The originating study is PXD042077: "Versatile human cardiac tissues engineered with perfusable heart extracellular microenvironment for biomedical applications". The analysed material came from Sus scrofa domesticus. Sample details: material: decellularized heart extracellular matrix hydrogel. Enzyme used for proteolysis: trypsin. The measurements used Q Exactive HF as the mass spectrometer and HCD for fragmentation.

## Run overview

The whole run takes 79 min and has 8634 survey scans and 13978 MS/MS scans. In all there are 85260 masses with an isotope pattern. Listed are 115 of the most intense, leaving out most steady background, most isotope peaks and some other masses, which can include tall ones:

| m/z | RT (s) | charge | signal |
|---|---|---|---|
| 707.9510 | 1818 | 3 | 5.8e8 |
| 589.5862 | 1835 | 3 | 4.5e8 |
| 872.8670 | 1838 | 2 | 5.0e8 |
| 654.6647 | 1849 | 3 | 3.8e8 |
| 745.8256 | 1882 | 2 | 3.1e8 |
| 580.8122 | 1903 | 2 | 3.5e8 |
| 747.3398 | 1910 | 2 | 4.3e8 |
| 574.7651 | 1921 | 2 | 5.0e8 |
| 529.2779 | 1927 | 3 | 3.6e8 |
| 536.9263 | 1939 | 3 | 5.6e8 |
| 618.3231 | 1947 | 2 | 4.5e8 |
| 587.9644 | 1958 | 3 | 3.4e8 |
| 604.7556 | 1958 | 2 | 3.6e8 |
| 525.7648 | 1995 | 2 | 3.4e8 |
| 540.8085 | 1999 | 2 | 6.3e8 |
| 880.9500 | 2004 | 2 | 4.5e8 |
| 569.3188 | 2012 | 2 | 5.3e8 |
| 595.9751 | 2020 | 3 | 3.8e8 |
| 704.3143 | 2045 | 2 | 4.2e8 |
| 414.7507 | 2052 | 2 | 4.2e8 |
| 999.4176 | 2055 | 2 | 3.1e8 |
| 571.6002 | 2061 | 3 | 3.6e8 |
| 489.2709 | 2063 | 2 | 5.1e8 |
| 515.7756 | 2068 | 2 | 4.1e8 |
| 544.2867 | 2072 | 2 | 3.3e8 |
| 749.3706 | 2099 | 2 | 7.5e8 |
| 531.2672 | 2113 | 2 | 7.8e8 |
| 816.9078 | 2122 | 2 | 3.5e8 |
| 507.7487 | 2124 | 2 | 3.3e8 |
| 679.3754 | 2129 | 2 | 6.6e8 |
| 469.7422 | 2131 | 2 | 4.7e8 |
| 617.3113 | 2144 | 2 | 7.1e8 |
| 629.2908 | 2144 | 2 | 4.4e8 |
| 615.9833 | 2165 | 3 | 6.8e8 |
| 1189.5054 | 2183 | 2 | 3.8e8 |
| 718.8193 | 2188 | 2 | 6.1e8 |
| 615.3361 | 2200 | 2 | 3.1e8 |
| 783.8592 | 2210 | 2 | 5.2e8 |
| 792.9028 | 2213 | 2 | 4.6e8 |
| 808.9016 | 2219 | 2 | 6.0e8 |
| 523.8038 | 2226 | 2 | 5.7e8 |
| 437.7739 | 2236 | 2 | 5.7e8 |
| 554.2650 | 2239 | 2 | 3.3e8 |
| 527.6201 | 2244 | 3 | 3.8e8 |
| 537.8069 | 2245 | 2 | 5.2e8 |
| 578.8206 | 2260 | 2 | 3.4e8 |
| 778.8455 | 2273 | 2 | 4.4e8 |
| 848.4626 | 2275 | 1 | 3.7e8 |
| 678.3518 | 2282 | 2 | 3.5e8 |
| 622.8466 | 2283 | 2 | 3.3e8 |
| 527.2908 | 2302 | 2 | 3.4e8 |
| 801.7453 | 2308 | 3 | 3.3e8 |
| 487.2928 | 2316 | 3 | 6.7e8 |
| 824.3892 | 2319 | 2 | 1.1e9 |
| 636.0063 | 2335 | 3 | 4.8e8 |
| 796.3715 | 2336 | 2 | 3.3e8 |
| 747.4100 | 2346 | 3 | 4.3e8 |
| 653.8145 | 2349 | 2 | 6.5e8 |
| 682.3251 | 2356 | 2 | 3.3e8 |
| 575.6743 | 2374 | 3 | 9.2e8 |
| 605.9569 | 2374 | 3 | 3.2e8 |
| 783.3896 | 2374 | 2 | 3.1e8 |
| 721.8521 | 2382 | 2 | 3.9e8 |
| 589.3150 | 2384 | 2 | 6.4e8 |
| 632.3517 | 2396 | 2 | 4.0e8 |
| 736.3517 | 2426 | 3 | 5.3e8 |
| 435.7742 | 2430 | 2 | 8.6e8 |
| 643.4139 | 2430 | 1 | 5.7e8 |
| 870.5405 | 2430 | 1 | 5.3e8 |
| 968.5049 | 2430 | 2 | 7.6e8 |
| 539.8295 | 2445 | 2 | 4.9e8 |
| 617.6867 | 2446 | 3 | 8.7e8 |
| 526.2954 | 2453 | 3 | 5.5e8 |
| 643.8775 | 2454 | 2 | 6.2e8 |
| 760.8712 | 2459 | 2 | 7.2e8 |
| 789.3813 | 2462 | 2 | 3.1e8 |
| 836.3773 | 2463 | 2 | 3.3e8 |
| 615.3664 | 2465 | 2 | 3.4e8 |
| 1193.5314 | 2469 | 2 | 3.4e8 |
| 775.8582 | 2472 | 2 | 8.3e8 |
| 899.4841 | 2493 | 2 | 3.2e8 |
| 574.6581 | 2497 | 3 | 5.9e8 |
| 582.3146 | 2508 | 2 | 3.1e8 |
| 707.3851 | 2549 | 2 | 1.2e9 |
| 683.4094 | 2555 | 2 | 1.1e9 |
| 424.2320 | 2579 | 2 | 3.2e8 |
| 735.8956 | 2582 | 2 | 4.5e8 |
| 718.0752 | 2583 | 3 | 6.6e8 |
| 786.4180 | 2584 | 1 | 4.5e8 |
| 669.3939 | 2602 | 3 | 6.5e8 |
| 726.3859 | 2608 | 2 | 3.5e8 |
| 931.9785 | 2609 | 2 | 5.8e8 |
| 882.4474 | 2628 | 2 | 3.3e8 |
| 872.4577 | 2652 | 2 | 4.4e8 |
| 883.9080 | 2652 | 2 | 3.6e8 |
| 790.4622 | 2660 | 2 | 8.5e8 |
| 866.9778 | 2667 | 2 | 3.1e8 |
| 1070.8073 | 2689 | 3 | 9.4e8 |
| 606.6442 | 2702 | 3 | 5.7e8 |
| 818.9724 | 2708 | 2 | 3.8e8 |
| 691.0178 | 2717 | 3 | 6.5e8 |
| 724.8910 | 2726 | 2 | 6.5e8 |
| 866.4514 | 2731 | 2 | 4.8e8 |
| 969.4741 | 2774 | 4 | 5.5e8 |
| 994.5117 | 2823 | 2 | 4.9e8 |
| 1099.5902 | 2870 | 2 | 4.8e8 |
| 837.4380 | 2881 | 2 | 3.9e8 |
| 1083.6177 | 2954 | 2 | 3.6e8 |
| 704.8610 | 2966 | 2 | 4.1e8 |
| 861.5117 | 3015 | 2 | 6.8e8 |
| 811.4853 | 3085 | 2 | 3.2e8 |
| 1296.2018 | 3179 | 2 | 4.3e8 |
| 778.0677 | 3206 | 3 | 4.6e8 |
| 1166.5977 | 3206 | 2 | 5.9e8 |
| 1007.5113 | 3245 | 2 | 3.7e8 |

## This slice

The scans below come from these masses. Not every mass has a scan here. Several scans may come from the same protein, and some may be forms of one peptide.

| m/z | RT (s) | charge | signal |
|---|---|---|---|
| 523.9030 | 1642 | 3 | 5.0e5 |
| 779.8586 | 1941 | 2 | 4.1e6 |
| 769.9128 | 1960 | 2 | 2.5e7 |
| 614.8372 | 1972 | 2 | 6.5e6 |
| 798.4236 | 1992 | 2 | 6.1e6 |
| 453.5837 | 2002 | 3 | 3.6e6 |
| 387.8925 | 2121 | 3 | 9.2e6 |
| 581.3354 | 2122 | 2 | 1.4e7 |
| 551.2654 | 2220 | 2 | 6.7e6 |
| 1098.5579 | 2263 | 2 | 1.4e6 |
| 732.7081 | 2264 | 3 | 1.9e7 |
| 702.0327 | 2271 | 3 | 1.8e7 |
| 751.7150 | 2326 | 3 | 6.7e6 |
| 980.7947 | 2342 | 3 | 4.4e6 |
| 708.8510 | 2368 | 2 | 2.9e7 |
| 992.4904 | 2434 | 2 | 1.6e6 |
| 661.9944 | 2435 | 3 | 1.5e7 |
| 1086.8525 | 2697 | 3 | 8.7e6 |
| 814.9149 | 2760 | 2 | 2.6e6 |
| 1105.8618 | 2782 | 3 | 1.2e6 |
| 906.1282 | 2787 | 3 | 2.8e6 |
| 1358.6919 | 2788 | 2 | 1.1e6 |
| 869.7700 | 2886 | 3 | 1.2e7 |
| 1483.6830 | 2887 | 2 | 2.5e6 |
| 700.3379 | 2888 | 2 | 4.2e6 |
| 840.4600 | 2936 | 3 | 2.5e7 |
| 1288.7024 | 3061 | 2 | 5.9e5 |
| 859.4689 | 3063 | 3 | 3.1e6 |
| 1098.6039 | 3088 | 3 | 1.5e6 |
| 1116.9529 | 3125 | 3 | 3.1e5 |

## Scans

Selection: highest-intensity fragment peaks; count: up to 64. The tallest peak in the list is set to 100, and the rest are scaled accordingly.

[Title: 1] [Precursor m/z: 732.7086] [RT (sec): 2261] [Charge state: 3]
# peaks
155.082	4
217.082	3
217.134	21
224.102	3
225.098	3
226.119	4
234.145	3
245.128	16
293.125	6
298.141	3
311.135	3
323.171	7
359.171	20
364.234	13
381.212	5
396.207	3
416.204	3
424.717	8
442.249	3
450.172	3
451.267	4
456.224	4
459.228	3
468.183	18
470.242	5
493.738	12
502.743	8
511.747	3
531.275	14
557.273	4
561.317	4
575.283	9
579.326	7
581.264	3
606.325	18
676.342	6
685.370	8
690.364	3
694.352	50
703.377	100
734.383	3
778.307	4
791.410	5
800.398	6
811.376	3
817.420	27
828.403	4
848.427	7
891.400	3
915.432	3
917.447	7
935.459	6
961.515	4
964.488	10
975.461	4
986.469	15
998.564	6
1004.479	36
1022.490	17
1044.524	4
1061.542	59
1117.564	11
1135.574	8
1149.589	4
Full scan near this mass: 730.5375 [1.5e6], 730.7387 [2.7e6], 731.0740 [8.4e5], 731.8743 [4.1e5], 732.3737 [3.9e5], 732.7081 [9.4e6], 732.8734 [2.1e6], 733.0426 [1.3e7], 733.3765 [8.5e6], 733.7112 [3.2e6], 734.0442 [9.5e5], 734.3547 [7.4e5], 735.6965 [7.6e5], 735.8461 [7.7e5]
Annotated peaks: 234.145 y2+; 381.212 y3+; 606.325 y5+; 703.377 y6+; 817.420 y7+; 964.488 y8+; 1061.542 y9+; 531.275 y9++; 364.234 b3+; 451.267 b4+; 579.326 b5+; 694.352 b6+; 791.410 b7+; 396.207 b7++; 848.427 b8+; 424.717 b8++; 935.459 b9+; 1022.490 b10+; 511.747 b10++; 1135.574 b11+; 685.370 y6-H2O+; 800.398 y7-NH3+; 1044.524 y9-NH3+; 217.134 b4-H2O++; 561.317 b5-H2O+; 676.342 b6-H2O+; 416.204 b8-NH3++; 917.447 b9-H2O+; 459.228 b9-H2O++; 1004.479 b10-H2O+; 502.743 b10-H2O++; 1117.564 b11-H2O+; 155.082 internal-PG; 225.098 internal-HS; 226.119 internal-PQ; 245.128 internal-PF; 323.171 internal-PPQ; 359.171 internal-PFN; 456.224 internal-PFNP; 468.183 internal-HSQD; 470.242 internal-PPQF; 557.273 internal-PPQFS
Possible identities:
1. LIHSQDPGSSIPFNPPQFSK [99%]

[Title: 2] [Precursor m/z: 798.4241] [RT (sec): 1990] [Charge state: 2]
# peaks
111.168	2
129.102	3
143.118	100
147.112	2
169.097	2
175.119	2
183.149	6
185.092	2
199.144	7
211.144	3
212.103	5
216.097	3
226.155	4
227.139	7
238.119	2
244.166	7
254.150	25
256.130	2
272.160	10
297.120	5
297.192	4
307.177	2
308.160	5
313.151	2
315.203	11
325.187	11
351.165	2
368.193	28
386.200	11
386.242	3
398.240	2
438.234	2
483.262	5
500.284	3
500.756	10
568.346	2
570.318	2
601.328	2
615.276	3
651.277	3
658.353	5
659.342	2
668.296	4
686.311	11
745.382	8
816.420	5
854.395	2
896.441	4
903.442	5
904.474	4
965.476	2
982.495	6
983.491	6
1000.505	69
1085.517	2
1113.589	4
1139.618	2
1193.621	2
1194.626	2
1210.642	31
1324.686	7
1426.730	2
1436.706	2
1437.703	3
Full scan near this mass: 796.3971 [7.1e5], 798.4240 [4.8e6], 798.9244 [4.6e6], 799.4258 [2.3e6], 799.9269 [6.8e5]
Annotated peaks: 147.112 y1+; 315.203 y3+; 386.242 y4+; 500.284 y5+; 601.328 y6+; 658.353 y7+; 745.382 y8+; 816.420 y9+; 903.442 y10+; 1000.505 y11+; 500.756 y11++; 1113.589 y12+; 1210.642 y13+; 1324.686 y14+; 272.160 b2+; 386.200 b3+; 129.102 y1-H2O+; 297.192 y3-H2O+; 982.495 y11-H2O+; 1193.621 y13-NH3+; 254.150 b2-H2O+; 368.193 b3-H2O+; 143.118 a1+; 244.166 a2+; 169.097 internal-AP; 183.149 internal-PL-CO; 185.092 internal-PS; 211.144 internal-PL; 212.103 internal-NP; 216.097 internal-TN; 238.119 internal-PSA-H2O; 256.130 internal-PSA; 313.151 internal-TNP; 325.187 internal-NPL; 983.491 y11-H2O+ iso1
Possible identities:
1. (cam)-ITNPLPSASGTNAPAK [65%]
2. (cam)-ITNPLPSASGTNAAPK [5%]
The peaks leave doubt about the order of one residue pair.

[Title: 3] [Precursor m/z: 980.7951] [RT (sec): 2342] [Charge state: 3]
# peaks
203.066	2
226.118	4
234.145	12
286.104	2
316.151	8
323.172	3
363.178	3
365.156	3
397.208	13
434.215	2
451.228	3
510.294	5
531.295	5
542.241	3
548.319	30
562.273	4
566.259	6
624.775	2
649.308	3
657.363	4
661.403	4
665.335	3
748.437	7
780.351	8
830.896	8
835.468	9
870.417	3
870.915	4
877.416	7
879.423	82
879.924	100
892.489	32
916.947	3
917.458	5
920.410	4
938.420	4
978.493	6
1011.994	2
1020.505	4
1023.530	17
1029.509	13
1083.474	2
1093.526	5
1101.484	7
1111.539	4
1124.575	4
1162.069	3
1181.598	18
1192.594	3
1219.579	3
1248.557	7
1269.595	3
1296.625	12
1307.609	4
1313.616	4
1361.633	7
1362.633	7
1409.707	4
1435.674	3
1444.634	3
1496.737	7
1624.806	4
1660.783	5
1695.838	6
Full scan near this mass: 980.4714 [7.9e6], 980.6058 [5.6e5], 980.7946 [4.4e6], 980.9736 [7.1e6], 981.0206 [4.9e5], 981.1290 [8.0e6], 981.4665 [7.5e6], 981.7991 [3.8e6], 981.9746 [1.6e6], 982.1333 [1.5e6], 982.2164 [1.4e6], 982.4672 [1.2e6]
Annotated peaks: 548.319 y4+; 661.403 y5+; 748.437 y6+; 835.468 y7+; 892.489 y8+; 1023.530 y9+; 1124.575 y10+; 1181.598 y11+; 1296.625 y12+; 1409.707 y13+; 1496.737 y14+; 1624.806 y15+; 1695.838 y16+; 916.947 y17++; 1029.509 y19++; 1269.595 y23++; 316.151 b3+; 1444.634 b13+; 531.295 y4-NH3+; 1020.505 y19-H2O++; 1361.633 y25-H2O++; 363.178 internal-PQH; 434.215 internal-PQHA; 562.273 internal-PQHAQ; 649.308 internal-PQHAQS
Possible identities:
1. SLDSTDTYPQHAQSLDGTMGSSIPLYR [99%]
Likely also present: TTPPQQDVDGTYFLYSK, 2+, precursor 980.47. Ions: 234.145 y2+; 397.208 b4+; 510.294 y4+; 657.363 y5+; 978.493 y8+; 1093.526 y9+; 1192.594 y10+; 1307.609 y11+; 1435.674 y12+; 1660.783 y14+

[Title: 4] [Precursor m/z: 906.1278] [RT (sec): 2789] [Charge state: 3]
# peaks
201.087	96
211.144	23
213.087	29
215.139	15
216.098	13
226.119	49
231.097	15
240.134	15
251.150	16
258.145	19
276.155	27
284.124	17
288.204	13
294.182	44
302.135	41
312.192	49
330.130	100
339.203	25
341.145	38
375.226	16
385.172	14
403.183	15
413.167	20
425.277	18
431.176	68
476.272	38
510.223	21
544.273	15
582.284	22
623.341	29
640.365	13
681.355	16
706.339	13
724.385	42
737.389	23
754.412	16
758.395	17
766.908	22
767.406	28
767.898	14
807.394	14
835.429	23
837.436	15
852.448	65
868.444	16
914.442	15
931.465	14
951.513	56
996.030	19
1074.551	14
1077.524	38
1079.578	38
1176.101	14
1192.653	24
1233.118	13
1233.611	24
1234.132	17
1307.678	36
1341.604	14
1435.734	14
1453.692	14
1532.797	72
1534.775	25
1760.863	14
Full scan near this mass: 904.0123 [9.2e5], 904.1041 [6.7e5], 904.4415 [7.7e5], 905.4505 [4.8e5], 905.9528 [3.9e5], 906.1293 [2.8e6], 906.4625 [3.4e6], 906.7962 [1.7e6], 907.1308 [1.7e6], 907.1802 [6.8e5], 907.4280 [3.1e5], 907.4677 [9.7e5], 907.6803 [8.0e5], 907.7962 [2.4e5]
Annotated peaks: 276.155 y2+; 375.226 y3+; 476.272 y4+; 623.341 y5+; 724.385 y6+; 852.448 y7+; 951.513 y8+; 1079.578 y9+; 1192.653 y10+; 1307.678 y11+; 1435.734 y12+; 1532.797 y13+; 766.908 y13++; 1760.863 y15+; 931.465 y16++; 201.087 b2+; 330.130 b3+; 431.176 b4+; 258.145 y2-H2O+; 835.429 y7-NH3+; 758.395 y13-NH3++; 413.167 b4-H2O+; 510.223 b5-H2O+; 837.436 b8-H2O+; 302.135 a3+; 403.183 a4+; 211.144 internal-PI; 213.087 internal-ET-H2O; 215.139 internal-IT; 216.098 internal-TN; 226.119 internal-PQ; 231.097 internal-ET; 294.182 internal-TPI-H2O; 312.192 internal-TPI; 341.145 internal-PQD; 425.277 internal-PITL; 582.284 internal-PQDLQ; 640.365 internal-PITLTN; 681.355 internal-PQDLQV; 767.406 y13++ iso1
Possible identities:
1. (ac)-SAETPITLTNNPQDLQVQTFTVEK [99%]

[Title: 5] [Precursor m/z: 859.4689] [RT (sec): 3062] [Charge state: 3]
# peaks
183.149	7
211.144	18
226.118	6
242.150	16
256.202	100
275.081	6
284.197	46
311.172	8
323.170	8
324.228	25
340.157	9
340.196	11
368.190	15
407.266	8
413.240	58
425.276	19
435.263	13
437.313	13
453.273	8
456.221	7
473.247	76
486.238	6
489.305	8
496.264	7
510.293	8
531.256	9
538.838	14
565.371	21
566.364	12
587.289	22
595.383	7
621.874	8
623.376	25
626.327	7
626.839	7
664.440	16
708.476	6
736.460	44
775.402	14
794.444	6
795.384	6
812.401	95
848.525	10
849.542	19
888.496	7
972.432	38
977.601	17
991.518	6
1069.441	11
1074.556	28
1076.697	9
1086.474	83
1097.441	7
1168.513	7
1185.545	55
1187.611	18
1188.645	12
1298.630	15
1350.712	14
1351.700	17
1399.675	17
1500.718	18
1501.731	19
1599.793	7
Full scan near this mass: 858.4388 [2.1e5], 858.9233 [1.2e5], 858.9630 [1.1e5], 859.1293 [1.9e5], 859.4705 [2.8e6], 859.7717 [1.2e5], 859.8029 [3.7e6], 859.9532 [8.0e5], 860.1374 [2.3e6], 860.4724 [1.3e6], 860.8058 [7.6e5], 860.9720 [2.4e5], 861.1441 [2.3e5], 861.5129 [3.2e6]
Annotated peaks: 473.247 y4+; 587.289 y5+; 812.401 y7+; 972.432 y8+; 1086.474 y9+; 1185.545 y10+; 1298.630 y11+; 1399.675 y12+; 1500.718 y13+; 1599.793 y14+; 284.197 b2+; 413.240 b3+; 510.293 b4+; 623.376 b5+; 736.460 b6+; 849.542 b7+; 977.601 b8+; 456.221 y4-NH3+; 1069.441 y9-NH3+; 1168.513 y10-NH3+; 256.202 a2+; 595.383 a5+; 183.149 internal-PL-CO; 211.144 internal-PL; 226.118 internal-PQ; 242.150 internal-IQ; 275.081 internal-NC(cam); 324.228 internal-PLI; 437.313 internal-PLII; 453.273 internal-LEPL; 565.371 internal-PLIIQ; 664.440 internal-PLIIQV; 1501.731 y13+ iso1
Possible identities:
1. (cam)-LLEPLIIQVTTLVNC(cam)PQNPSNR [70%]

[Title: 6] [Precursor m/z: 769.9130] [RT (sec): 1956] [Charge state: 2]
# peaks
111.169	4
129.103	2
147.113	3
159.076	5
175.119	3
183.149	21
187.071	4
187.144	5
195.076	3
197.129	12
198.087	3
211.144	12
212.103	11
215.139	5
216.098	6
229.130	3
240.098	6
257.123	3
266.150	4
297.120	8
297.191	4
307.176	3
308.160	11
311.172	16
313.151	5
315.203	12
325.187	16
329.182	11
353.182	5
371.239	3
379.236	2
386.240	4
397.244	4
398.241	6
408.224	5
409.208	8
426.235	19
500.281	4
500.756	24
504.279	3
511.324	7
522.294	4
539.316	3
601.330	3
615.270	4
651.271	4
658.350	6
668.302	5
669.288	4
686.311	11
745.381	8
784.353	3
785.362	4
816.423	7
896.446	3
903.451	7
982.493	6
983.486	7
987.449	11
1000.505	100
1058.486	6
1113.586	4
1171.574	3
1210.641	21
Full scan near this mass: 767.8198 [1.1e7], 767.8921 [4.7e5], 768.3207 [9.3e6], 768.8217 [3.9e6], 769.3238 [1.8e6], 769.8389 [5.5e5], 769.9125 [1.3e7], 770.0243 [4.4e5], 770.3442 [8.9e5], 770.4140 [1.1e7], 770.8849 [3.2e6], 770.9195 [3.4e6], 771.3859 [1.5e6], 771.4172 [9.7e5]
Annotated peaks: 147.113 y1+; 315.203 y3+; 386.240 y4+; 500.281 y5+; 601.330 y6+; 658.350 y7+; 745.381 y8+; 816.423 y9+; 903.451 y10+; 1000.505 y11+; 500.756 y11++; 1113.586 y12+; 1210.641 y13+; 215.139 b2+; 329.182 b3+; 426.235 b4+; 539.316 b5+; 129.103 y1-H2O+; 297.191 y3-H2O+; 982.493 y11-H2O+; 983.486 y11-NH3+; 197.129 b2-H2O+; 311.172 b3-H2O+; 408.224 b4-H2O+; 409.208 b4-NH3+; 522.294 b5-NH3+; 187.144 a2+; 398.241 a4+; 511.324 a5+; 159.076 internal-SA; 183.149 internal-PL-CO; 198.087 internal-TN-H2O; 211.144 internal-PL; 212.103 internal-NP; 216.098 internal-TN; 313.151 internal-TNP; 325.187 internal-NPL
Possible identities:
1. ITNPLPSASGTNAPAK [99%]

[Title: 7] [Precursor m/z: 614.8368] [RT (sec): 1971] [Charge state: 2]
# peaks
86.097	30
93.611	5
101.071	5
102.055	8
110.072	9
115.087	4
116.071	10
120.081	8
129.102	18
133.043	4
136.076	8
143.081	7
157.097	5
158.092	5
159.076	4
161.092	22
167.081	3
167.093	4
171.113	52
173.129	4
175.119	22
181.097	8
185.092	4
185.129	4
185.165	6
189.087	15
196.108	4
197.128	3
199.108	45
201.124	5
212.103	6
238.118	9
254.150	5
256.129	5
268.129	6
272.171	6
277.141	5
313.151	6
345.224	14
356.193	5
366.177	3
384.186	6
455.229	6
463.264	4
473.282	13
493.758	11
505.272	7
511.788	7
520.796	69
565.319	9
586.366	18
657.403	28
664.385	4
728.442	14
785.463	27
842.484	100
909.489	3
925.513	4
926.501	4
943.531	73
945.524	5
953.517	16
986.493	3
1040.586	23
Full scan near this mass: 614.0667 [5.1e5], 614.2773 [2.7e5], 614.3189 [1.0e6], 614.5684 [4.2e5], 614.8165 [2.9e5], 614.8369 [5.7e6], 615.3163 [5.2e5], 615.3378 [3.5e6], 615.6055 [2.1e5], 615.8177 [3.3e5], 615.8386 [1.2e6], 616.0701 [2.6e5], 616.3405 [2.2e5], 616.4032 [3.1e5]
Annotated peaks: 175.119 y1+; 345.224 y3+; 473.282 y4+; 586.366 y5+; 657.403 y6+; 728.442 y7+; 785.463 y8+; 842.484 y9+; 943.531 y10+; 1040.586 y11+; 520.796 y11++; 189.087 b2+; 158.092 y1-NH3+; 925.513 y10-H2O+; 926.501 y10-NH3+; 463.264 y10-H2O++; 511.788 y11-H2O++; 268.129 b3-H2O+; 161.092 a2+; 115.087 internal-AA-CO; 143.081 internal-AA; 157.097 internal-SP-CO; 159.076 internal-TG; 167.081 internal-SP-H2O; 171.113 internal-GL; 181.097 internal-PT-H2O; 185.092 internal-SP; 185.129 internal-AL; 199.108 internal-PT; 238.118 internal-PTG-H2O; 256.129 internal-PTG; 313.151 internal-PTGG; 384.186 internal-PTGGA; 86.097 imm. L/I; 101.071 imm. Q
Possible identities:
1. TSPTGGAALQGLR [99%]

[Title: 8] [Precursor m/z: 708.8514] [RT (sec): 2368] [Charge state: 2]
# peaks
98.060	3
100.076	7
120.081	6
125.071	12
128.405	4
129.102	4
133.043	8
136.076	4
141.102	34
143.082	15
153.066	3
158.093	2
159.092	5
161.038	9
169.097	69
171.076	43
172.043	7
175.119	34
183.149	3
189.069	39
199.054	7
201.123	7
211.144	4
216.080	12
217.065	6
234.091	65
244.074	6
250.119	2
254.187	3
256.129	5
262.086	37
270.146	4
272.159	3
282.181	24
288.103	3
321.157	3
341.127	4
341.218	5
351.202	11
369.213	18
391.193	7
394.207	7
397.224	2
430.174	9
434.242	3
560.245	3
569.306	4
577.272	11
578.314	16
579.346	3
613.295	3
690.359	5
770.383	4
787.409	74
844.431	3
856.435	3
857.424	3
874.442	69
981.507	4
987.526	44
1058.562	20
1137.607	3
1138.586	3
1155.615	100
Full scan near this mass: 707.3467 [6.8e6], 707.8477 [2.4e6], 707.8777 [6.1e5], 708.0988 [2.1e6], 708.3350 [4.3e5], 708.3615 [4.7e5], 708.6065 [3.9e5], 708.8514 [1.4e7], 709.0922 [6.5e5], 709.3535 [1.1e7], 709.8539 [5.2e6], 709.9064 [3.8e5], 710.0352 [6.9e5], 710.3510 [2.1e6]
Annotated peaks: 175.119 y1+; 391.193 y3+; 577.272 y4+; 690.359 y5+; 787.409 y6+; 394.207 y6++; 874.442 y7+; 987.526 y8+; 1058.562 y9+; 1155.615 y10+; 578.314 y10++; 262.086 b2+; 430.174 b4+; 158.093 y1-NH3+; 560.245 y4-NH3+; 770.383 y6-NH3+; 856.435 y7-H2O+; 1137.607 y10-H2O+; 1138.586 y10-NH3+; 569.306 y10-H2O++; 244.074 b2-H2O+; 341.127 b3-H2O+; 133.043 a1+; 234.091 a2+; 141.102 internal-PA-CO; 169.097 internal-PA; 183.149 internal-PI-CO; 201.123 internal-LS; 211.144 internal-PI; 270.146 internal-TPA; 272.159 internal-ALS; 282.181 internal-PAL; 369.213 internal-PALS; 397.224 internal-PIW; 579.346 internal-PALSPI; 613.295 internal-PIWTD; 159.092 imm. W
Possible identities:
1. C(cam)TPALSPIWTDR [99%]

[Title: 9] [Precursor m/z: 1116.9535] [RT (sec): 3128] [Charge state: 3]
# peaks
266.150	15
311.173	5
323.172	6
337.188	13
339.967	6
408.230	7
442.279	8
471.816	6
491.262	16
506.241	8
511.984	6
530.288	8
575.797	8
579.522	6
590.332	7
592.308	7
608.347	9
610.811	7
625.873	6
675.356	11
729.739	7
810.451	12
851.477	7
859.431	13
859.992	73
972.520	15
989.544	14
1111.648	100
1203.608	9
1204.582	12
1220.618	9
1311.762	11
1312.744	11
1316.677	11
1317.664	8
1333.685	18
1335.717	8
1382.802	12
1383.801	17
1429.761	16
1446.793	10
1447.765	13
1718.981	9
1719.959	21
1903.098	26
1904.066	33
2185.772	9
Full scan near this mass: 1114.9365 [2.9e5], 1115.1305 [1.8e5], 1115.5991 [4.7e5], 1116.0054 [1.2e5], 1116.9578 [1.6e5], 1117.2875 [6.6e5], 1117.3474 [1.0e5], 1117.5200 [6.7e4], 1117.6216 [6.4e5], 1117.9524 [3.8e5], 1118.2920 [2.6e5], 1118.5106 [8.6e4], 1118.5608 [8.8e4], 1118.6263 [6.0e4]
Annotated peaks: nothing assigned
Possible identities: unassigned

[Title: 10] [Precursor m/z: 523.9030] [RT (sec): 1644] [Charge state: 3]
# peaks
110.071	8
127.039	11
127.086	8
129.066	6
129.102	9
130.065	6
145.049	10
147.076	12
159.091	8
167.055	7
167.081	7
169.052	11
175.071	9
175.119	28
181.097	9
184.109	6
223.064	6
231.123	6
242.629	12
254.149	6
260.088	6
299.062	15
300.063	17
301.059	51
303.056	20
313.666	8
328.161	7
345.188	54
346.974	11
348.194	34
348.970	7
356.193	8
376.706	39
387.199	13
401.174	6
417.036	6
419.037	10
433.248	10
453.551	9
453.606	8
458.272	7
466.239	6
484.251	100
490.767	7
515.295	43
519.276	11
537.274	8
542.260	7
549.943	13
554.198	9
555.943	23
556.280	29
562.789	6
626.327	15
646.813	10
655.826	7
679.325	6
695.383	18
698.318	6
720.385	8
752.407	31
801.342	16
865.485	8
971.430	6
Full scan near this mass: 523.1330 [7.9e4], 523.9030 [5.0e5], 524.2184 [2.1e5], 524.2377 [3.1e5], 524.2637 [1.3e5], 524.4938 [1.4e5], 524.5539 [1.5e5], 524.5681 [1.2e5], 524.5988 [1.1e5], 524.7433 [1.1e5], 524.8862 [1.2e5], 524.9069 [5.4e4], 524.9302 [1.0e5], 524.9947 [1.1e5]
Annotated peaks: 175.119 y1+; 387.199 y3+; 484.251 y4+; 242.629 y4++; 698.318 y11++; 175.071 b2+; 971.430 b8+; 466.239 y4-H2O+; 147.076 a2+; 554.198 internal-HDWD; 110.071 imm. H; 159.091 imm. W
Possible identities:
1. SSTEKHDWDPPDR [90%]

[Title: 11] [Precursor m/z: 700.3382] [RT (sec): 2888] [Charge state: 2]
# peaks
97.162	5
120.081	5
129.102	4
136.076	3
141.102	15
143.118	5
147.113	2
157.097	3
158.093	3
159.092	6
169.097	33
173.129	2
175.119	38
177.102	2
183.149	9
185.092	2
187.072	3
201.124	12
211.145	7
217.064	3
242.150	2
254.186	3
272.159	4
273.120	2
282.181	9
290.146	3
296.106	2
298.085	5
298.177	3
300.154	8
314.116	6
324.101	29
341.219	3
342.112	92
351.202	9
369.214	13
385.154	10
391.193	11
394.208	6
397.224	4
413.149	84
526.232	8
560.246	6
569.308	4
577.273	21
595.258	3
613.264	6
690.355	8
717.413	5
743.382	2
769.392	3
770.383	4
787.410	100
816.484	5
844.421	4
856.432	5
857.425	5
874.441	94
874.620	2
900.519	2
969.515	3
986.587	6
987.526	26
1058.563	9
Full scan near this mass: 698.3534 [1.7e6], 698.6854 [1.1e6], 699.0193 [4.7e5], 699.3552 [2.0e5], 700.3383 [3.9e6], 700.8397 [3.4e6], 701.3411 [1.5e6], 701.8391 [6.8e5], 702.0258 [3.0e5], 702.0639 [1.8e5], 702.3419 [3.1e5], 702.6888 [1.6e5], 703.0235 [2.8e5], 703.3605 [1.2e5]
Relative to scan 8, this peptide measures about 17.03 Da lighter. The peaks in common include that scan's y3+, y4+, y5+, y6+, y6++, y7+, y8+ and y9+. Moved by the same mass: that scan's b4+ to 413.149.
Annotated peaks: 175.119 y1+; 290.146 y2+; 391.193 y3+; 577.273 y4+; 690.355 y5+; 787.410 y6+; 394.208 y6++; 874.441 y7+; 987.526 y8+; 1058.563 y9+; 342.112 b3+; 413.149 b4+; 526.232 b5+; 613.264 b6+; 158.093 y1-NH3+; 273.120 y2-NH3+; 560.246 y4-NH3+; 769.392 y6-H2O+; 770.383 y6-NH3+; 856.432 y7-H2O+; 969.515 y8-H2O+; 569.308 y10-H2O++; 324.101 b3-H2O+; 595.258 b6-H2O+; 217.064 a2+; 314.116 a3+; 385.154 a4+; 141.102 internal-PA-CO; 157.097 internal-SP-CO; 169.097 internal-PA; 173.129 internal-LS-CO; 183.149 internal-PI-CO; 185.092 internal-SP; 201.124 internal-LS; 211.145 internal-PI; 272.159 internal-ALS; 282.181 internal-PAL; 298.177 internal-LSP; 369.214 internal-PALS; 397.224 internal-PIW; 159.092 imm. W
Possible identities:
1. C(pyrocam)TPALSPIWTDR [70%]

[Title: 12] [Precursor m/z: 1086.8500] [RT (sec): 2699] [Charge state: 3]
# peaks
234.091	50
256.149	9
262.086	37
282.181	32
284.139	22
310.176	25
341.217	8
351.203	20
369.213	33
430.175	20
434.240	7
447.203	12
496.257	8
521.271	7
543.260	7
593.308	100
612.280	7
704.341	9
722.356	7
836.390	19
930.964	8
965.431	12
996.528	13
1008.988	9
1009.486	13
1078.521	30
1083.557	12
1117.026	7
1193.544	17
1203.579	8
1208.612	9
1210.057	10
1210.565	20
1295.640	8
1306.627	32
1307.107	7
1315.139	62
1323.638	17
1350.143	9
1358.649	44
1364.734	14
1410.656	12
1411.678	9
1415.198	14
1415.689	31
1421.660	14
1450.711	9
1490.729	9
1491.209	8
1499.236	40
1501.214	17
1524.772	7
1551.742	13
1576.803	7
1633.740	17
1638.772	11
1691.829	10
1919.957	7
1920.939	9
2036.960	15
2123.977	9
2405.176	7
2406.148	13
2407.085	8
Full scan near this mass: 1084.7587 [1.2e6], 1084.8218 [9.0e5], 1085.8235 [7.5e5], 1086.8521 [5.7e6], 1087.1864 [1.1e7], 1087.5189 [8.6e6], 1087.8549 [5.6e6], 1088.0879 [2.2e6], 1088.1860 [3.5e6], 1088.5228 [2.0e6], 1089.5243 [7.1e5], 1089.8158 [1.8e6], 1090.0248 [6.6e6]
Compared with scan 8, the neutral mass is about 1841.84 Da heavier. Recurring here: scan 8's b2+ and b4+. Shifted by that mass, divided by the ion's charge: scan 8's y6++ to 1315.139 (y21++ here), y10++ to 1499.236 (y25++ here).
Annotated peaks: 310.176 y2+; 496.257 y3+; 593.308 y4+; 722.356 y5+; 836.390 y6+; 965.431 y7+; 1078.521 y8+; 1193.544 y9+; 1306.627 y10+; 1421.660 y11+; 1633.740 y13+; 1008.988 y16++; 1117.026 y18++; 1210.057 y19++; 1315.139 y21++; 1358.649 y22++; 1415.198 y23++; 1450.711 y24++; 1499.236 y25++; 262.086 b2+; 430.175 b4+; 543.260 b5+; 704.341 y5-H2O+; 1350.143 y22-NH3++; 1490.729 y25-NH3++; 612.280 b6-H2O+; 2406.148 b21-NH3+; 1203.579 b21-NH3++; 234.091 a2+; 282.181 internal-PAL; 284.139 internal-PW; 369.213 internal-PALS; 447.203 internal-PWY; 1009.486 y16++ iso1; 1210.565 y19++ iso1; 1415.689 y23++ iso1
Possible identities:
1. C(cam)TPALSPIWTDRINPDDIDLENEPWYK [99%]

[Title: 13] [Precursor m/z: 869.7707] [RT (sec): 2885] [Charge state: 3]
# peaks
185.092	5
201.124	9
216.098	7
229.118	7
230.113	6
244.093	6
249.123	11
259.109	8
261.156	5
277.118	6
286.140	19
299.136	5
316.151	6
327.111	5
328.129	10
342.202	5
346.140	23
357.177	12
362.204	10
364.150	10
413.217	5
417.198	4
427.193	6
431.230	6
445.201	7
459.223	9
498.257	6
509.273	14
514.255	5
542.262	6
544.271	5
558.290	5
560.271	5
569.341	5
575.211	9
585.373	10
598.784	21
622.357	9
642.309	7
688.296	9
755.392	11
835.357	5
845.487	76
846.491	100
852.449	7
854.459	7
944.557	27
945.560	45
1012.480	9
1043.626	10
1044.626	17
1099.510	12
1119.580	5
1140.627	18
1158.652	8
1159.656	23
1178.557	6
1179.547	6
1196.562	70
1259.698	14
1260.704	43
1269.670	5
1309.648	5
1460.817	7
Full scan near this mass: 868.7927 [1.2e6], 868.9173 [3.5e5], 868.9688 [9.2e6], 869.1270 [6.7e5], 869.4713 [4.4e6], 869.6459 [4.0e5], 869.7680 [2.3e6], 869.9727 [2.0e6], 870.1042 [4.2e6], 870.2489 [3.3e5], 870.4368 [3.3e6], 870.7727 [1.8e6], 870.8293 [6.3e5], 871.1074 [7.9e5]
Annotated peaks: 261.156 y2+; 362.204 y3+; 509.273 y4+; 622.357 y5+; 852.449 y7+; 1012.480 y8+; 1099.510 y9+; 1196.562 y10+; 598.784 y10++; 1309.648 y11+; 286.140 b3+; 514.255 b5+; 642.309 b6+; 755.392 b7+; 854.459 b8+; 1178.557 y10-H2O+; 1179.547 y10-NH3+; 342.202 internal-DIL; 357.177 internal-LDQ; 445.201 internal-TNTQ; 575.211 internal-PSC(cam)TE; 688.296 internal-PSC(cam)TEL
Possible identities:
1. GDILDQLVTNTQIPSC(cam)TELFTNK [99%]

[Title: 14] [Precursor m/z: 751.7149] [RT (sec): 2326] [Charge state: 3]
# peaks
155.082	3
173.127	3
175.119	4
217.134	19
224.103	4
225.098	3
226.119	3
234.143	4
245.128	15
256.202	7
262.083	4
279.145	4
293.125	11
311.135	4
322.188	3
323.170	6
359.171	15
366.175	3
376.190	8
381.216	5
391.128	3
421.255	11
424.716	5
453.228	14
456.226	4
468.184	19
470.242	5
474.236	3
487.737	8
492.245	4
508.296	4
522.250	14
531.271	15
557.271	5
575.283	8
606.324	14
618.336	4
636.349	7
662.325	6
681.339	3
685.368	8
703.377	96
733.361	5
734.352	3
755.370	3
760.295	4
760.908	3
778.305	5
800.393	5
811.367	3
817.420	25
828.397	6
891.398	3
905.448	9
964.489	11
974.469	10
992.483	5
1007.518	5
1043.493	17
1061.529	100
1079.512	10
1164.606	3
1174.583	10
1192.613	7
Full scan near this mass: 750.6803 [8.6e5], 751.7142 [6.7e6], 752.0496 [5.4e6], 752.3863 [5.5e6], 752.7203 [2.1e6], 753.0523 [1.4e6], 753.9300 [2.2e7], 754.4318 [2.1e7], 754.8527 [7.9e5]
Against scan 1, this peptide measures about 57.02 Da heavier. The peaks in common include that scan's y2+, y3+, y5+, y6+, y7+, y8+ and y9++. Moved by the same mass, divided by the ion's charge: scan 1's b3+ to 421.255, b5+ to 636.349, b7++ to 424.716, b8+ to 905.448, b8++ to 453.228.
Annotated peaks: 234.143 y2+; 381.216 y3+; 606.324 y5+; 703.377 y6+; 817.420 y7+; 964.489 y8+; 531.271 y9++; 421.255 b3+; 636.349 b5+; 376.190 b6++; 424.716 b7++; 905.448 b8+; 453.228 b8++; 992.483 b9+; 1079.512 b10+; 492.245 y4-NH3+; 685.368 y6-H2O+; 800.393 y7-NH3+; 474.236 y8-NH3++; 618.336 b5-H2O+; 733.361 b6-H2O+; 734.352 b6-NH3+; 974.469 b9-H2O+; 487.737 b9-H2O++; 1174.583 b11-H2O+; 256.202 a2+; 155.082 internal-PG; 217.134 internal-PF-CO; 225.098 internal-HS; 226.119 internal-PQ; 245.128 internal-PF; 323.170 internal-PPQ; 359.171 internal-PFN; 456.226 internal-PFNP; 468.184 internal-HSQD; 470.242 internal-PPQF; 557.271 internal-PPQFS; 681.339 internal-PFNPPQ
Possible identities:
1. (cam)-LIHSQDPGSSIPFNPPQFSK [65%]
2. LIH(cam)SQDPGSSIPFNPPQFSK [5%]
Same sequence; the site is what is uncertain.

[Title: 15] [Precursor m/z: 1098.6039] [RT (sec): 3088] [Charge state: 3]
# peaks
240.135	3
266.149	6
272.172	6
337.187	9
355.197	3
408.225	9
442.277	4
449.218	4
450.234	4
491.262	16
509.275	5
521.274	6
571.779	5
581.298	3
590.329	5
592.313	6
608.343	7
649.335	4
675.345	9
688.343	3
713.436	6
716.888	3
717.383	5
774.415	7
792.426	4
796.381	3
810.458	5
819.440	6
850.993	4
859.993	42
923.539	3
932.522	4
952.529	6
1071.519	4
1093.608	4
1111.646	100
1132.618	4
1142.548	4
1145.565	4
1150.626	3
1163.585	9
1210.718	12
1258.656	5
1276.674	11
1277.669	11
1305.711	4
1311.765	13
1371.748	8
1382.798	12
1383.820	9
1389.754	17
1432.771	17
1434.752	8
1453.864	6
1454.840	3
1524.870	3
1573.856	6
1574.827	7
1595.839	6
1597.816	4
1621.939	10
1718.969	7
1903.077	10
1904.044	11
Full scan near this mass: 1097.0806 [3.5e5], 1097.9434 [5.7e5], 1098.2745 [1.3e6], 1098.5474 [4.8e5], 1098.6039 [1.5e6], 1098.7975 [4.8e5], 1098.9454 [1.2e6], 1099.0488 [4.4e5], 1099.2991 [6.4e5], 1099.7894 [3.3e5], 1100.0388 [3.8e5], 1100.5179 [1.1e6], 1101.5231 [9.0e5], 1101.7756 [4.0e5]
Annotated peaks: 272.172 y2+; 442.277 y4+; 713.436 y7+; 1111.646 y11+; 1210.718 y12+; 1311.765 y13+; 1382.798 y14+; 1453.864 y15+; 1524.870 y16+; 1621.939 y17+; 1718.969 y18+; 859.993 y18++; 1903.077 y20+; 819.440 b10+; 932.522 b11+; 1163.585 b13+; 1276.674 b14+; 1389.754 b15+; 1573.856 b17+; 850.993 y18-H2O++; 449.218 b6-H2O+; 688.343 b9-H2O+; 1145.565 b13-H2O+; 1258.656 b14-H2O+; 1371.748 b15-H2O+; 240.135 internal-APA; 266.149 internal-PAP; 337.187 internal-PAPA; 408.225 internal-PAPAA; 450.234 internal-PSPPA; 491.262 internal-PGPAPA; 509.275 internal-PPAAAT; 521.274 internal-PSPPAA; 1277.669 b14+ iso1
Possible identities:
1. SGPGPAPAALLC(cam)ALLPSPPAAATVPTTVSALGLPR with an M+2 precursor [90%]

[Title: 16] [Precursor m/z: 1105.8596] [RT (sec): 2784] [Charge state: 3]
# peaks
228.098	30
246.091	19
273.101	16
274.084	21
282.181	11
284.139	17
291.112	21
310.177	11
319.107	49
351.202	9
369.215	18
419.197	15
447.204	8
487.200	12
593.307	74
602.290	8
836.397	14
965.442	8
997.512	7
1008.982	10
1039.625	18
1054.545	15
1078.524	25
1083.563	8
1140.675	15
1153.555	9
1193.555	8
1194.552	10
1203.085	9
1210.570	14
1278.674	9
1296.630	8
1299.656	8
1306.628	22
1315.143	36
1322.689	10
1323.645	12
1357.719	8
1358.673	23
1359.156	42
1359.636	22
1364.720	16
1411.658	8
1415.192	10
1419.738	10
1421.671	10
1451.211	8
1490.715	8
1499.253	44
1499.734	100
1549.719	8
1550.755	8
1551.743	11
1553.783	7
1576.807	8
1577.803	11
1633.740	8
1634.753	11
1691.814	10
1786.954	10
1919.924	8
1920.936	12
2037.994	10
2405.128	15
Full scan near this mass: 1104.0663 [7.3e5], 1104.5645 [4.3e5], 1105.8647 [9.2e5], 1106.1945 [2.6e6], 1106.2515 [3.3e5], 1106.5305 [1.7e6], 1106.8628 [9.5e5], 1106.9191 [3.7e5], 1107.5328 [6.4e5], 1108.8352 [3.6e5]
Relative to scan 12, the neutral mass is about 57.03 Da heavier. Recurring here: that scan's y10+, y11+, y13+, y16++, y21++, y22++, y23++ and y25++. Shifted by that mass: scan 12's b2+ to 319.107, b4+ to 487.200.
Annotated peaks: 310.177 y2+; 593.307 y4+; 836.397 y6+; 965.442 y7+; 1078.524 y8+; 1193.555 y9+; 1306.628 y10+; 1421.671 y11+; 1633.740 y13+; 1008.982 y16++; 1315.143 y21++; 1358.673 y22++; 1415.192 y23++; 1499.253 y25++; 319.107 b2+; 487.200 b4+; 1490.715 y25-NH3++; 1550.755 b13-H2O+; 1551.743 b13-NH3+; 291.112 a2+; 282.181 internal-PAL; 369.215 internal-PALS; 447.204 internal-PWY; 1194.552 y9+ iso1; 1634.753 y13+ iso1
Possible identities:
1. (cam)-C(cam)TPALSPIWTDRINPDDIDLENEPWYK [60%]

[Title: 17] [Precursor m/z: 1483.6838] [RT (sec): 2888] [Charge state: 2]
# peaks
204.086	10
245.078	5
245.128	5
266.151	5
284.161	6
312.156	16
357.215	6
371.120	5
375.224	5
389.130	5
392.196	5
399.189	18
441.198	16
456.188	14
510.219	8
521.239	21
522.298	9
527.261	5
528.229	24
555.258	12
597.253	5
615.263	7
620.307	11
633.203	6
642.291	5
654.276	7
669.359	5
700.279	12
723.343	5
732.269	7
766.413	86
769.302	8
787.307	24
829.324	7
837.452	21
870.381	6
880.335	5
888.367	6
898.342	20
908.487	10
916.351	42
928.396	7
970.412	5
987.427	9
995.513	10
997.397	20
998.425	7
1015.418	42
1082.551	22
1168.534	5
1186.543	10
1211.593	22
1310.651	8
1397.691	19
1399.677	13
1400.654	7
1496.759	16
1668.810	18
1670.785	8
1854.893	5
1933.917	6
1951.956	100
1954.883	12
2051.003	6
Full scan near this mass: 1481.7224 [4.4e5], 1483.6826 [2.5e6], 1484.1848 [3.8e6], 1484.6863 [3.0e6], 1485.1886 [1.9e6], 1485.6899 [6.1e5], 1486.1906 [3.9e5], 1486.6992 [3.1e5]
Annotated peaks: 375.224 y3+; 522.298 y4+; 669.359 y5+; 766.413 y6+; 837.452 y7+; 908.487 y8+; 995.513 y9+; 1082.551 y10+; 1211.593 y11+; 1310.651 y12+; 1397.691 y13+; 1496.759 y14+; 1668.810 y16+; 1854.893 y17+; 1951.956 y18+; 2051.003 y19+; 284.161 b3+; 399.189 b4+; 528.229 b5+; 615.263 b6+; 787.307 b8+; 916.351 b9+; 1015.418 b10+; 357.215 y3-H2O+; 1933.917 y18-H2O+; 266.151 b3-H2O+; 510.219 b5-H2O+; 597.253 b6-H2O+; 654.276 b7-H2O+; 769.302 b8-H2O+; 898.342 b9-H2O+; 997.397 b10-H2O+; 987.427 a10+; 245.078 internal-DE; 245.128 internal-PF; 312.156 internal-PVD; 389.130 internal-DESG; 392.196 internal-PFF; 441.198 internal-PVDE; 456.188 internal-PWGD; 521.239 internal-PFFE; 555.258 internal-PWGDV; 620.307 internal-PFFEV; 642.291 internal-PWGDVS
Possible identities:
1. SPVDESGDEVPWGDVSVESSAAPFFEVK [99%]

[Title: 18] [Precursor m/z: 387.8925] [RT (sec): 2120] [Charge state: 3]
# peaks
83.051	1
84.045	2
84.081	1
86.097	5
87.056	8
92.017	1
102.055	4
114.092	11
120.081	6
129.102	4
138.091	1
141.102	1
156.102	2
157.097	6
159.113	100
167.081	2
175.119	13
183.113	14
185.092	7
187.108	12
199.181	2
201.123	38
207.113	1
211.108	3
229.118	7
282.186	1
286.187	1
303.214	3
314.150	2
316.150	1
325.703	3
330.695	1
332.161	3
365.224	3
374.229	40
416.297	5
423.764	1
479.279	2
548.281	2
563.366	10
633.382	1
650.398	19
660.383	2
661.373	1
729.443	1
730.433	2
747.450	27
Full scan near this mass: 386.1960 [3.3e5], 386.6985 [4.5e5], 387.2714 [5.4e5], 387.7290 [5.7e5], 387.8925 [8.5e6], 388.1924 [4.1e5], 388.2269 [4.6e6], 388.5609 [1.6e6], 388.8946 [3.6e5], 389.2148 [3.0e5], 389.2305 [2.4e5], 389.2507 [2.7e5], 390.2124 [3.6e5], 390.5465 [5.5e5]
Annotated peaks: 175.119 y1+; 303.214 y2+; 416.297 y3+; 563.366 y4+; 282.186 y4++; 650.398 y5+; 325.703 y5++; 747.450 y6+; 374.229 y6++; 423.764 y7++; 187.108 b2+; 316.150 b3+; 286.187 y2-NH3+; 729.443 y6-H2O+; 365.224 y6-H2O++; 479.279 y8-H2O++; 159.113 a2+; 157.097 internal-PS-CO; 167.081 internal-PS-H2O; 185.092 internal-PS; 201.123 internal-VE-CO; 211.108 internal-VE-H2O; 229.118 internal-VE; 314.150 internal-PSF-H2O; 332.161 internal-PSF; 84.045 imm. E-H2O; 84.081 imm. K-NH3; 86.097 imm. L/I; 102.055 imm. E; 120.081 imm. F
Possible identities:
1. SVEVPSFLKR [99%]

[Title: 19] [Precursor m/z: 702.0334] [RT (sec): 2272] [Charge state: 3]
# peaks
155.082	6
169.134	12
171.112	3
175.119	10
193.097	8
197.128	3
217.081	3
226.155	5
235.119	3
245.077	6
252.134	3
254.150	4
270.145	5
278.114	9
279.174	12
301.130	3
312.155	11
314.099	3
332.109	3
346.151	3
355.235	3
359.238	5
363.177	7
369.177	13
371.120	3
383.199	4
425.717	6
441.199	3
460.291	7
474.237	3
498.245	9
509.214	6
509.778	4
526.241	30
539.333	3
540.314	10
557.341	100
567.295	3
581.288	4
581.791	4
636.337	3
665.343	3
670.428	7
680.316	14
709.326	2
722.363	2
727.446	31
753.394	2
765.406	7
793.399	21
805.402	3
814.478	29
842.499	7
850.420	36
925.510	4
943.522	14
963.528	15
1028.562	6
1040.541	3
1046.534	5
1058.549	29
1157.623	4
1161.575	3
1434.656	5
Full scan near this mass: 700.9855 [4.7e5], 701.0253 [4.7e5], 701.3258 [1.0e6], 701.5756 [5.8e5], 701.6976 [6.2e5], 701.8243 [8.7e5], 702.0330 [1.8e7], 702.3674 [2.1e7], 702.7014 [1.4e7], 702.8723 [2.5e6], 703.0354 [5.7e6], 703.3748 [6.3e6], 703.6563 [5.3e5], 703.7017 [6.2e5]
Annotated peaks: 175.119 y1+; 359.238 y3+; 460.291 y4+; 557.341 y5+; 279.174 y5++; 670.428 y6+; 727.446 y7+; 814.478 y8+; 943.522 y9+; 1058.549 y10+; 1157.623 y11+; 363.177 b3+; 526.241 b4+; 680.316 b6+; 793.399 b7+; 850.420 b8+; 425.717 b8++; 474.237 b9++; 1046.534 b10+; 1161.575 b11+; 581.288 b11++; 1434.656 b14+; 539.333 y5-H2O+; 540.314 y5-NH3+; 925.510 y9-H2O+; 1040.541 y10-H2O+; 498.245 a4+; 765.406 a7+; 155.082 internal-PG; 169.134 internal-PV-CO; 171.112 internal-GI; 197.128 internal-PV; 217.081 internal-ES; 235.119 internal-PH; 245.077 internal-DE; 252.134 internal-PTA-H2O; 254.150 internal-GPV; 270.145 internal-PTA; 301.130 internal-HY; 312.155 internal-PVD; 314.099 internal-DES-H2O; 332.109 internal-DES; 369.177 internal-GPVD; 441.199 internal-PVDE; 665.343 internal-PHYPGI; 581.791 b11++ iso1
Possible identities:
1. (cam)-APHYPGIGPVDESGIPTAIR [65%]
2. APH(cam)YPGIGPVDESGIPTAIR [10%]
Same sequence; the site is what is uncertain.

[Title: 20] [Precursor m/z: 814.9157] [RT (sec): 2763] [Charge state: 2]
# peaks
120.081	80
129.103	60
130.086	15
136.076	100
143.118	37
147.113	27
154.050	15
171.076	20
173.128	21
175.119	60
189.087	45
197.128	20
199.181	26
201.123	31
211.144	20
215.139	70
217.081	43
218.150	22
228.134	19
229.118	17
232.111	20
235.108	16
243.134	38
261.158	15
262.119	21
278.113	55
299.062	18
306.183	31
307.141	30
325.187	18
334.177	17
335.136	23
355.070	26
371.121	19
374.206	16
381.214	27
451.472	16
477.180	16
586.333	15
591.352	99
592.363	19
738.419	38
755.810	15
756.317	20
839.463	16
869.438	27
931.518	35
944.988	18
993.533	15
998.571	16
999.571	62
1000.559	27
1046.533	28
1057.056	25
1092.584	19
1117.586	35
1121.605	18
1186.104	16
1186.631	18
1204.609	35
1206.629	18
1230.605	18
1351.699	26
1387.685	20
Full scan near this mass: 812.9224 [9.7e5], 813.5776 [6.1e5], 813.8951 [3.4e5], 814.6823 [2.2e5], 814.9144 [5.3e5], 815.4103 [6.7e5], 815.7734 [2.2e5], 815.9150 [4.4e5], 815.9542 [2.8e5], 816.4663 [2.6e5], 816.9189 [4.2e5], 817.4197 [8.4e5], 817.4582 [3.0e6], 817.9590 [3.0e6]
Annotated peaks: 147.113 y1+; 218.150 y2+; 381.214 y3+; 591.352 y5+; 738.419 y6+; 998.571 y8+; 243.134 b2+; 129.103 y1-H2O+; 130.086 y1-NH3+; 201.123 y2-NH3+; 1230.605 b11-H2O+; 215.139 a2+; 374.206 internal-PLY; 120.081 imm. F; 136.076 imm. Y
Possible identities:
1. LEGDSEFLFPLYAK [99%]

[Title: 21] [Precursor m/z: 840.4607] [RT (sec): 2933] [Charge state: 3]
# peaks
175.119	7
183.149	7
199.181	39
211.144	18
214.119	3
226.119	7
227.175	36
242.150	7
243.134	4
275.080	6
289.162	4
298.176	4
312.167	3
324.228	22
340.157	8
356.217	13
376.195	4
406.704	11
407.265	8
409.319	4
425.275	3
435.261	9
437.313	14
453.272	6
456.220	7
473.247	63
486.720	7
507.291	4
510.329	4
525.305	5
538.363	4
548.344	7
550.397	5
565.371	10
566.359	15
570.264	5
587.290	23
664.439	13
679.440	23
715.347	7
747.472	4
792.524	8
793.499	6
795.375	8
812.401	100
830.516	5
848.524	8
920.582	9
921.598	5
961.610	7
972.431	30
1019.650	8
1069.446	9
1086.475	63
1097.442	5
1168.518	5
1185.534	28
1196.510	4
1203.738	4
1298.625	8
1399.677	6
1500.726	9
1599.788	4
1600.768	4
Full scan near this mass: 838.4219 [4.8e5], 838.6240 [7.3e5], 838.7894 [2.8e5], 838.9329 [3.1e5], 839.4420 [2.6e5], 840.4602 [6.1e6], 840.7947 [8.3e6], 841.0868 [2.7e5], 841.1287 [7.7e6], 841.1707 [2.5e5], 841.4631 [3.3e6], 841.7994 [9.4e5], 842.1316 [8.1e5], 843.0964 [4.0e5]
Annotated peaks: 175.119 y1+; 289.162 y2+; 376.195 y3+; 473.247 y4+; 587.290 y5+; 715.347 y6+; 812.401 y7+; 406.704 y7++; 972.431 y8+; 486.720 y8++; 1086.475 y9+; 1185.534 y10+; 1298.625 y11+; 1399.677 y12+; 1500.726 y13+; 1599.788 y14+; 227.175 b2+; 356.217 b3+; 453.272 b4+; 566.359 b5+; 679.440 b6+; 792.524 b7+; 920.582 b8+; 1019.650 b9+; 456.220 y4-NH3+; 570.264 y5-NH3+; 795.375 y7-NH3+; 1069.446 y9-NH3+; 1168.518 y10-NH3+; 435.261 b4-H2O+; 548.344 b5-H2O+; 1203.738 b11-H2O+; 199.181 a2+; 425.275 a4+; 538.363 a5+; 183.149 internal-PL-CO; 211.144 internal-PL; 214.119 internal-VN; 226.119 internal-PQ; 242.150 internal-IQ; 243.134 internal-LE; 275.080 internal-NC(cam); 324.228 internal-PLI; 437.313 internal-PLII; 565.371 internal-PLIIQ; 664.439 internal-PLIIQV
Possible identities:
1. LLEPLIIQVTTLVNC(cam)PQNPSNR [99%]

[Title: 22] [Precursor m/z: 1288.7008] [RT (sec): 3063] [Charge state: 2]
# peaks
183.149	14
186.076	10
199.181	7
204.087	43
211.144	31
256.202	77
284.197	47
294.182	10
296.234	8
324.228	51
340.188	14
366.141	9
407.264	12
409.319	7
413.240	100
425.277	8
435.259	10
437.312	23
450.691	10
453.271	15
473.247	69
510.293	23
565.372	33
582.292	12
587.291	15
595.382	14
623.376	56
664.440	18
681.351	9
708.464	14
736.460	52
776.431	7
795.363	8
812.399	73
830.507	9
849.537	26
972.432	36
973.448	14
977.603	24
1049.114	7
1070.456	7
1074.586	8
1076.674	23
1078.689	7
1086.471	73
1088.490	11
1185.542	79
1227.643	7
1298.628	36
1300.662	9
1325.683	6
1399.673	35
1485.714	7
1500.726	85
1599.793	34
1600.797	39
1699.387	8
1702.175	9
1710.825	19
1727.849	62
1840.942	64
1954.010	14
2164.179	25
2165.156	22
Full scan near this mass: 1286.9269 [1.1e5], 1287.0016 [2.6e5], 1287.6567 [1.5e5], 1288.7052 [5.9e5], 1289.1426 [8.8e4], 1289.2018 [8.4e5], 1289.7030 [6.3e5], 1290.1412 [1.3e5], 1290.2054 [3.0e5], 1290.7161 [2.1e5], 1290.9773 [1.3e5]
Against scan 21, this peptide measures about 57.03 Da heavier. The peaks in common include that scan's y7+, y8+, y9+, y10+, y11+, y12+, y13+ and y14+. Moved by the same mass: scan 21's b2+ to 284.197, b3+ to 413.240, b4+ to 510.293, b5+ to 623.376, b6+ to 736.460.
Annotated peaks: 473.247 y4+; 587.291 y5+; 812.399 y7+; 972.432 y8+; 1086.471 y9+; 1185.542 y10+; 1298.628 y11+; 1399.673 y12+; 1500.726 y13+; 1599.793 y14+; 1727.849 y15+; 1840.942 y16+; 1954.010 y17+; 284.197 b2+; 413.240 b3+; 510.293 b4+; 623.376 b5+; 736.460 b6+; 849.537 b7+; 977.603 b8+; 1076.674 b9+; 1710.825 y15-NH3+; 256.202 a2+; 595.382 a5+; 708.464 a6+; 183.149 internal-PL-CO; 211.144 internal-PL; 324.228 internal-PLI; 340.188 internal-LEP; 437.312 internal-PLII; 453.271 internal-LEPL; 565.372 internal-PLIIQ; 664.440 internal-PLIIQV; 1600.797 y14+ iso1
Possible identities:
1. (cam)-LLEPLIIQVTTLVNC(cam)PQNPSNR [75%]

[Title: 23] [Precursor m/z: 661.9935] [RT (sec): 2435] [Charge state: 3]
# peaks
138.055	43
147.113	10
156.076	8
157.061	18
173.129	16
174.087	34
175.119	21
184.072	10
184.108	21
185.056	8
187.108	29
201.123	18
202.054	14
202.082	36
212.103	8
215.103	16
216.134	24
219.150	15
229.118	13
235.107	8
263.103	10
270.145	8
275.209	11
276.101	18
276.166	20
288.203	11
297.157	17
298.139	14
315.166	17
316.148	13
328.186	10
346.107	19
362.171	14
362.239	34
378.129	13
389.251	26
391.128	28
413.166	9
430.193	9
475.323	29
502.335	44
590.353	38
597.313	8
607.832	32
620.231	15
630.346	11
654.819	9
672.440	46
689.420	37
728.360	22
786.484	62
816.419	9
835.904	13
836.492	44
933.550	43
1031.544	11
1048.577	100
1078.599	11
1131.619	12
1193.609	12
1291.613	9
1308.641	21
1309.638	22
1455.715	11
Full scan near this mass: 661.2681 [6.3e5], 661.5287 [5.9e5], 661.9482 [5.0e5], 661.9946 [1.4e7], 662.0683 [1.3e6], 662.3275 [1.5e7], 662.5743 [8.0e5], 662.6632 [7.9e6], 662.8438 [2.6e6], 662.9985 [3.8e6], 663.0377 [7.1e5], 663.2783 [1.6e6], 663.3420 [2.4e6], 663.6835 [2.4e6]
Annotated peaks: 147.113 y1+; 275.209 y2+; 362.239 y3+; 475.323 y4+; 590.353 y5+; 689.420 y6+; 836.492 y7+; 1078.599 y9+; 1193.609 y10+; 597.313 y10++; 1308.641 y11+; 654.819 y11++; 1455.715 y12+; 728.360 y12++; 202.082 b2+; 315.166 b3+; 430.193 b4+; 1291.613 y11-NH3+; 184.072 b2-H2O+; 185.056 b2-NH3+; 297.157 b3-H2O+; 298.139 b3-NH3+; 413.166 b4-NH3+; 174.087 a2+; 316.148 internal-SLD; 328.186 internal-LDV; 362.171 internal-DVF; 378.129 internal-FDD; 1309.638 y11+ iso1
Possible identities:
1. NSLDVFDDNQFVDISKK [99%]

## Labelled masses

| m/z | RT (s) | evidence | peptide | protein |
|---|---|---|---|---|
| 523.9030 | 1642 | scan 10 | SSTEKHDWDPPDR | Sorbin and SH3 domain containing 2 (A0A8D1EKN5) |
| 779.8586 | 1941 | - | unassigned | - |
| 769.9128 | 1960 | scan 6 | ITNPLPSASGTNAPAK | Sorbin and SH3 domain containing 2 (A0A8D1EKN5) |
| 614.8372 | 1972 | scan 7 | TSPTGGAALQGLR | LTBP1 |
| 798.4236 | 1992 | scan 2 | (cam)-ITNPLPSASGTNAPAK (uncertain) | Sorbin and SH3 domain containing 2 (A0A8D1EKN5), if the peptide is right |
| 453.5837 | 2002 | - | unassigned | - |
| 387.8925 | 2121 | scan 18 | SVEVPSFLKR | Sorbin and SH3 domain containing 2 (A0A8D1EKN5) |
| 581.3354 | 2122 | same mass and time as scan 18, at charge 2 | SVEVPSFLKR | Sorbin and SH3 domain containing 2 (A0A8D1EKN5) |
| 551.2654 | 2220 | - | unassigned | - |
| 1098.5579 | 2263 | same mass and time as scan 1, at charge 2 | LIHSQDPGSSIPFNPPQFSK | Sorbin and SH3 domain containing 2 (A0A8D1EKN5) |
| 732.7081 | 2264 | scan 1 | LIHSQDPGSSIPFNPPQFSK | Sorbin and SH3 domain containing 2 (A0A8D1EKN5) |
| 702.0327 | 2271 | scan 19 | (cam)-APHYPGIGPVDESGIPTAIR (uncertain) | Sorbin and SH3 domain containing 2 (A0A8D1EKN5), if the peptide is right |
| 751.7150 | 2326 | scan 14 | (cam)-LIHSQDPGSSIPFNPPQFSK (uncertain) | Sorbin and SH3 domain containing 2 (A0A8D1EKN5), if the peptide is right |
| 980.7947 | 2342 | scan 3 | SLDSTDTYPQHAQSLDGTMGSSIPLYR | Sorbin and SH3 domain containing 2 (A0A8D1EKN5) |
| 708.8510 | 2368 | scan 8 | C(cam)TPALSPIWTDR | Sorbin and SH3 domain containing 2 (A0A8D1EKN5) |
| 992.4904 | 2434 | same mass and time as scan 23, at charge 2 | NSLDVFDDNQFVDISKK | Catenin alpha-3 isoform X2 (A0A480P2K9) |
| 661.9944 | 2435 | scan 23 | NSLDVFDDNQFVDISKK | Catenin alpha-3 isoform X2 (A0A480P2K9) |
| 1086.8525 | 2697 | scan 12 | C(cam)TPALSPIWTDRINPDDIDLENEPWYK | Sorbin and SH3 domain containing 2 (A0A8D1EKN5) |
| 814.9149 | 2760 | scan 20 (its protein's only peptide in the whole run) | LEGDSEFLFPLYAK | SGCG (rests on one peptide) |
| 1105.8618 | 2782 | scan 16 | (cam)-C(cam)TPALSPIWTDRINPDDIDLENEPWYK (uncertain) | Sorbin and SH3 domain containing 2 (A0A8D1EKN5), if the peptide is right |
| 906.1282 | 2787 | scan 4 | (ac)-SAETPITLTNNPQDLQVQTFTVEK | a variant or close relative of Catenin alpha-3 isoform X2 (A0A480P2K9) |
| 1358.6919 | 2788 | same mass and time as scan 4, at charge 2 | (ac)-SAETPITLTNNPQDLQVQTFTVEK | a variant or close relative of Catenin alpha-3 isoform X2 (A0A480P2K9) |
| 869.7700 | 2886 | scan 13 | GDILDQLVTNTQIPSC(cam)TELFTNK | Sorbin and SH3 domain containing 2 (A0A8D1EKN5) |
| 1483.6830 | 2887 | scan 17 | SPVDESGDEVPWGDVSVESSAAPFFEVK | Palladin (A0A8D1TUU9) |
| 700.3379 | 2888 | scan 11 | C(pyrocam)TPALSPIWTDR (uncertain) | Sorbin and SH3 domain containing 2 (A0A8D1EKN5), if the peptide is right |
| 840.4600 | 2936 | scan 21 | LLEPLIIQVTTLVNC(cam)PQNPSNR | Catenin alpha-3 isoform X2 (A0A480P2K9) |
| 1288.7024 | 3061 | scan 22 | (cam)-LLEPLIIQVTTLVNC(cam)PQNPSNR (uncertain) | Catenin alpha-3 isoform X2 (A0A480P2K9), if the peptide is right |
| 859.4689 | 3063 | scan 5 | (cam)-LLEPLIIQVTTLVNC(cam)PQNPSNR (uncertain) | Catenin alpha-3 isoform X2 (A0A480P2K9), if the peptide is right |
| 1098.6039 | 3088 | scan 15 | SGPGPAPAALLC(cam)ALLPSPPAAATVPTTVSALGLPR with an M+2 precursor | Palladin (A0A8D1TUU9) |
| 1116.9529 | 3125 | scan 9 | unassigned | - |

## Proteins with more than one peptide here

- Scans 1, 3, 6, 8, 10, 12, 13 and 18: 8 peptides of Sorbin and SH3 domain containing 2 (A0A8D1EKN5). These scans cover residues 97-119, 152-167, 193-222, 334-360, 490-502 and 577-603 of its 1432 residues. Scans 2, 11, 14, 16 and 19 may belong here too.
- Scans 4, 21 and 23: 3 peptides of Catenin alpha-3 isoform X2 (A0A480P2K9) or of its close relatives. Scans 5 and 22 may belong here too.
- Scans 15 and 17: 2 peptides of Palladin (A0A8D1TUU9). These scans cover residues 793-827 and 949-976 of its 1353 residues.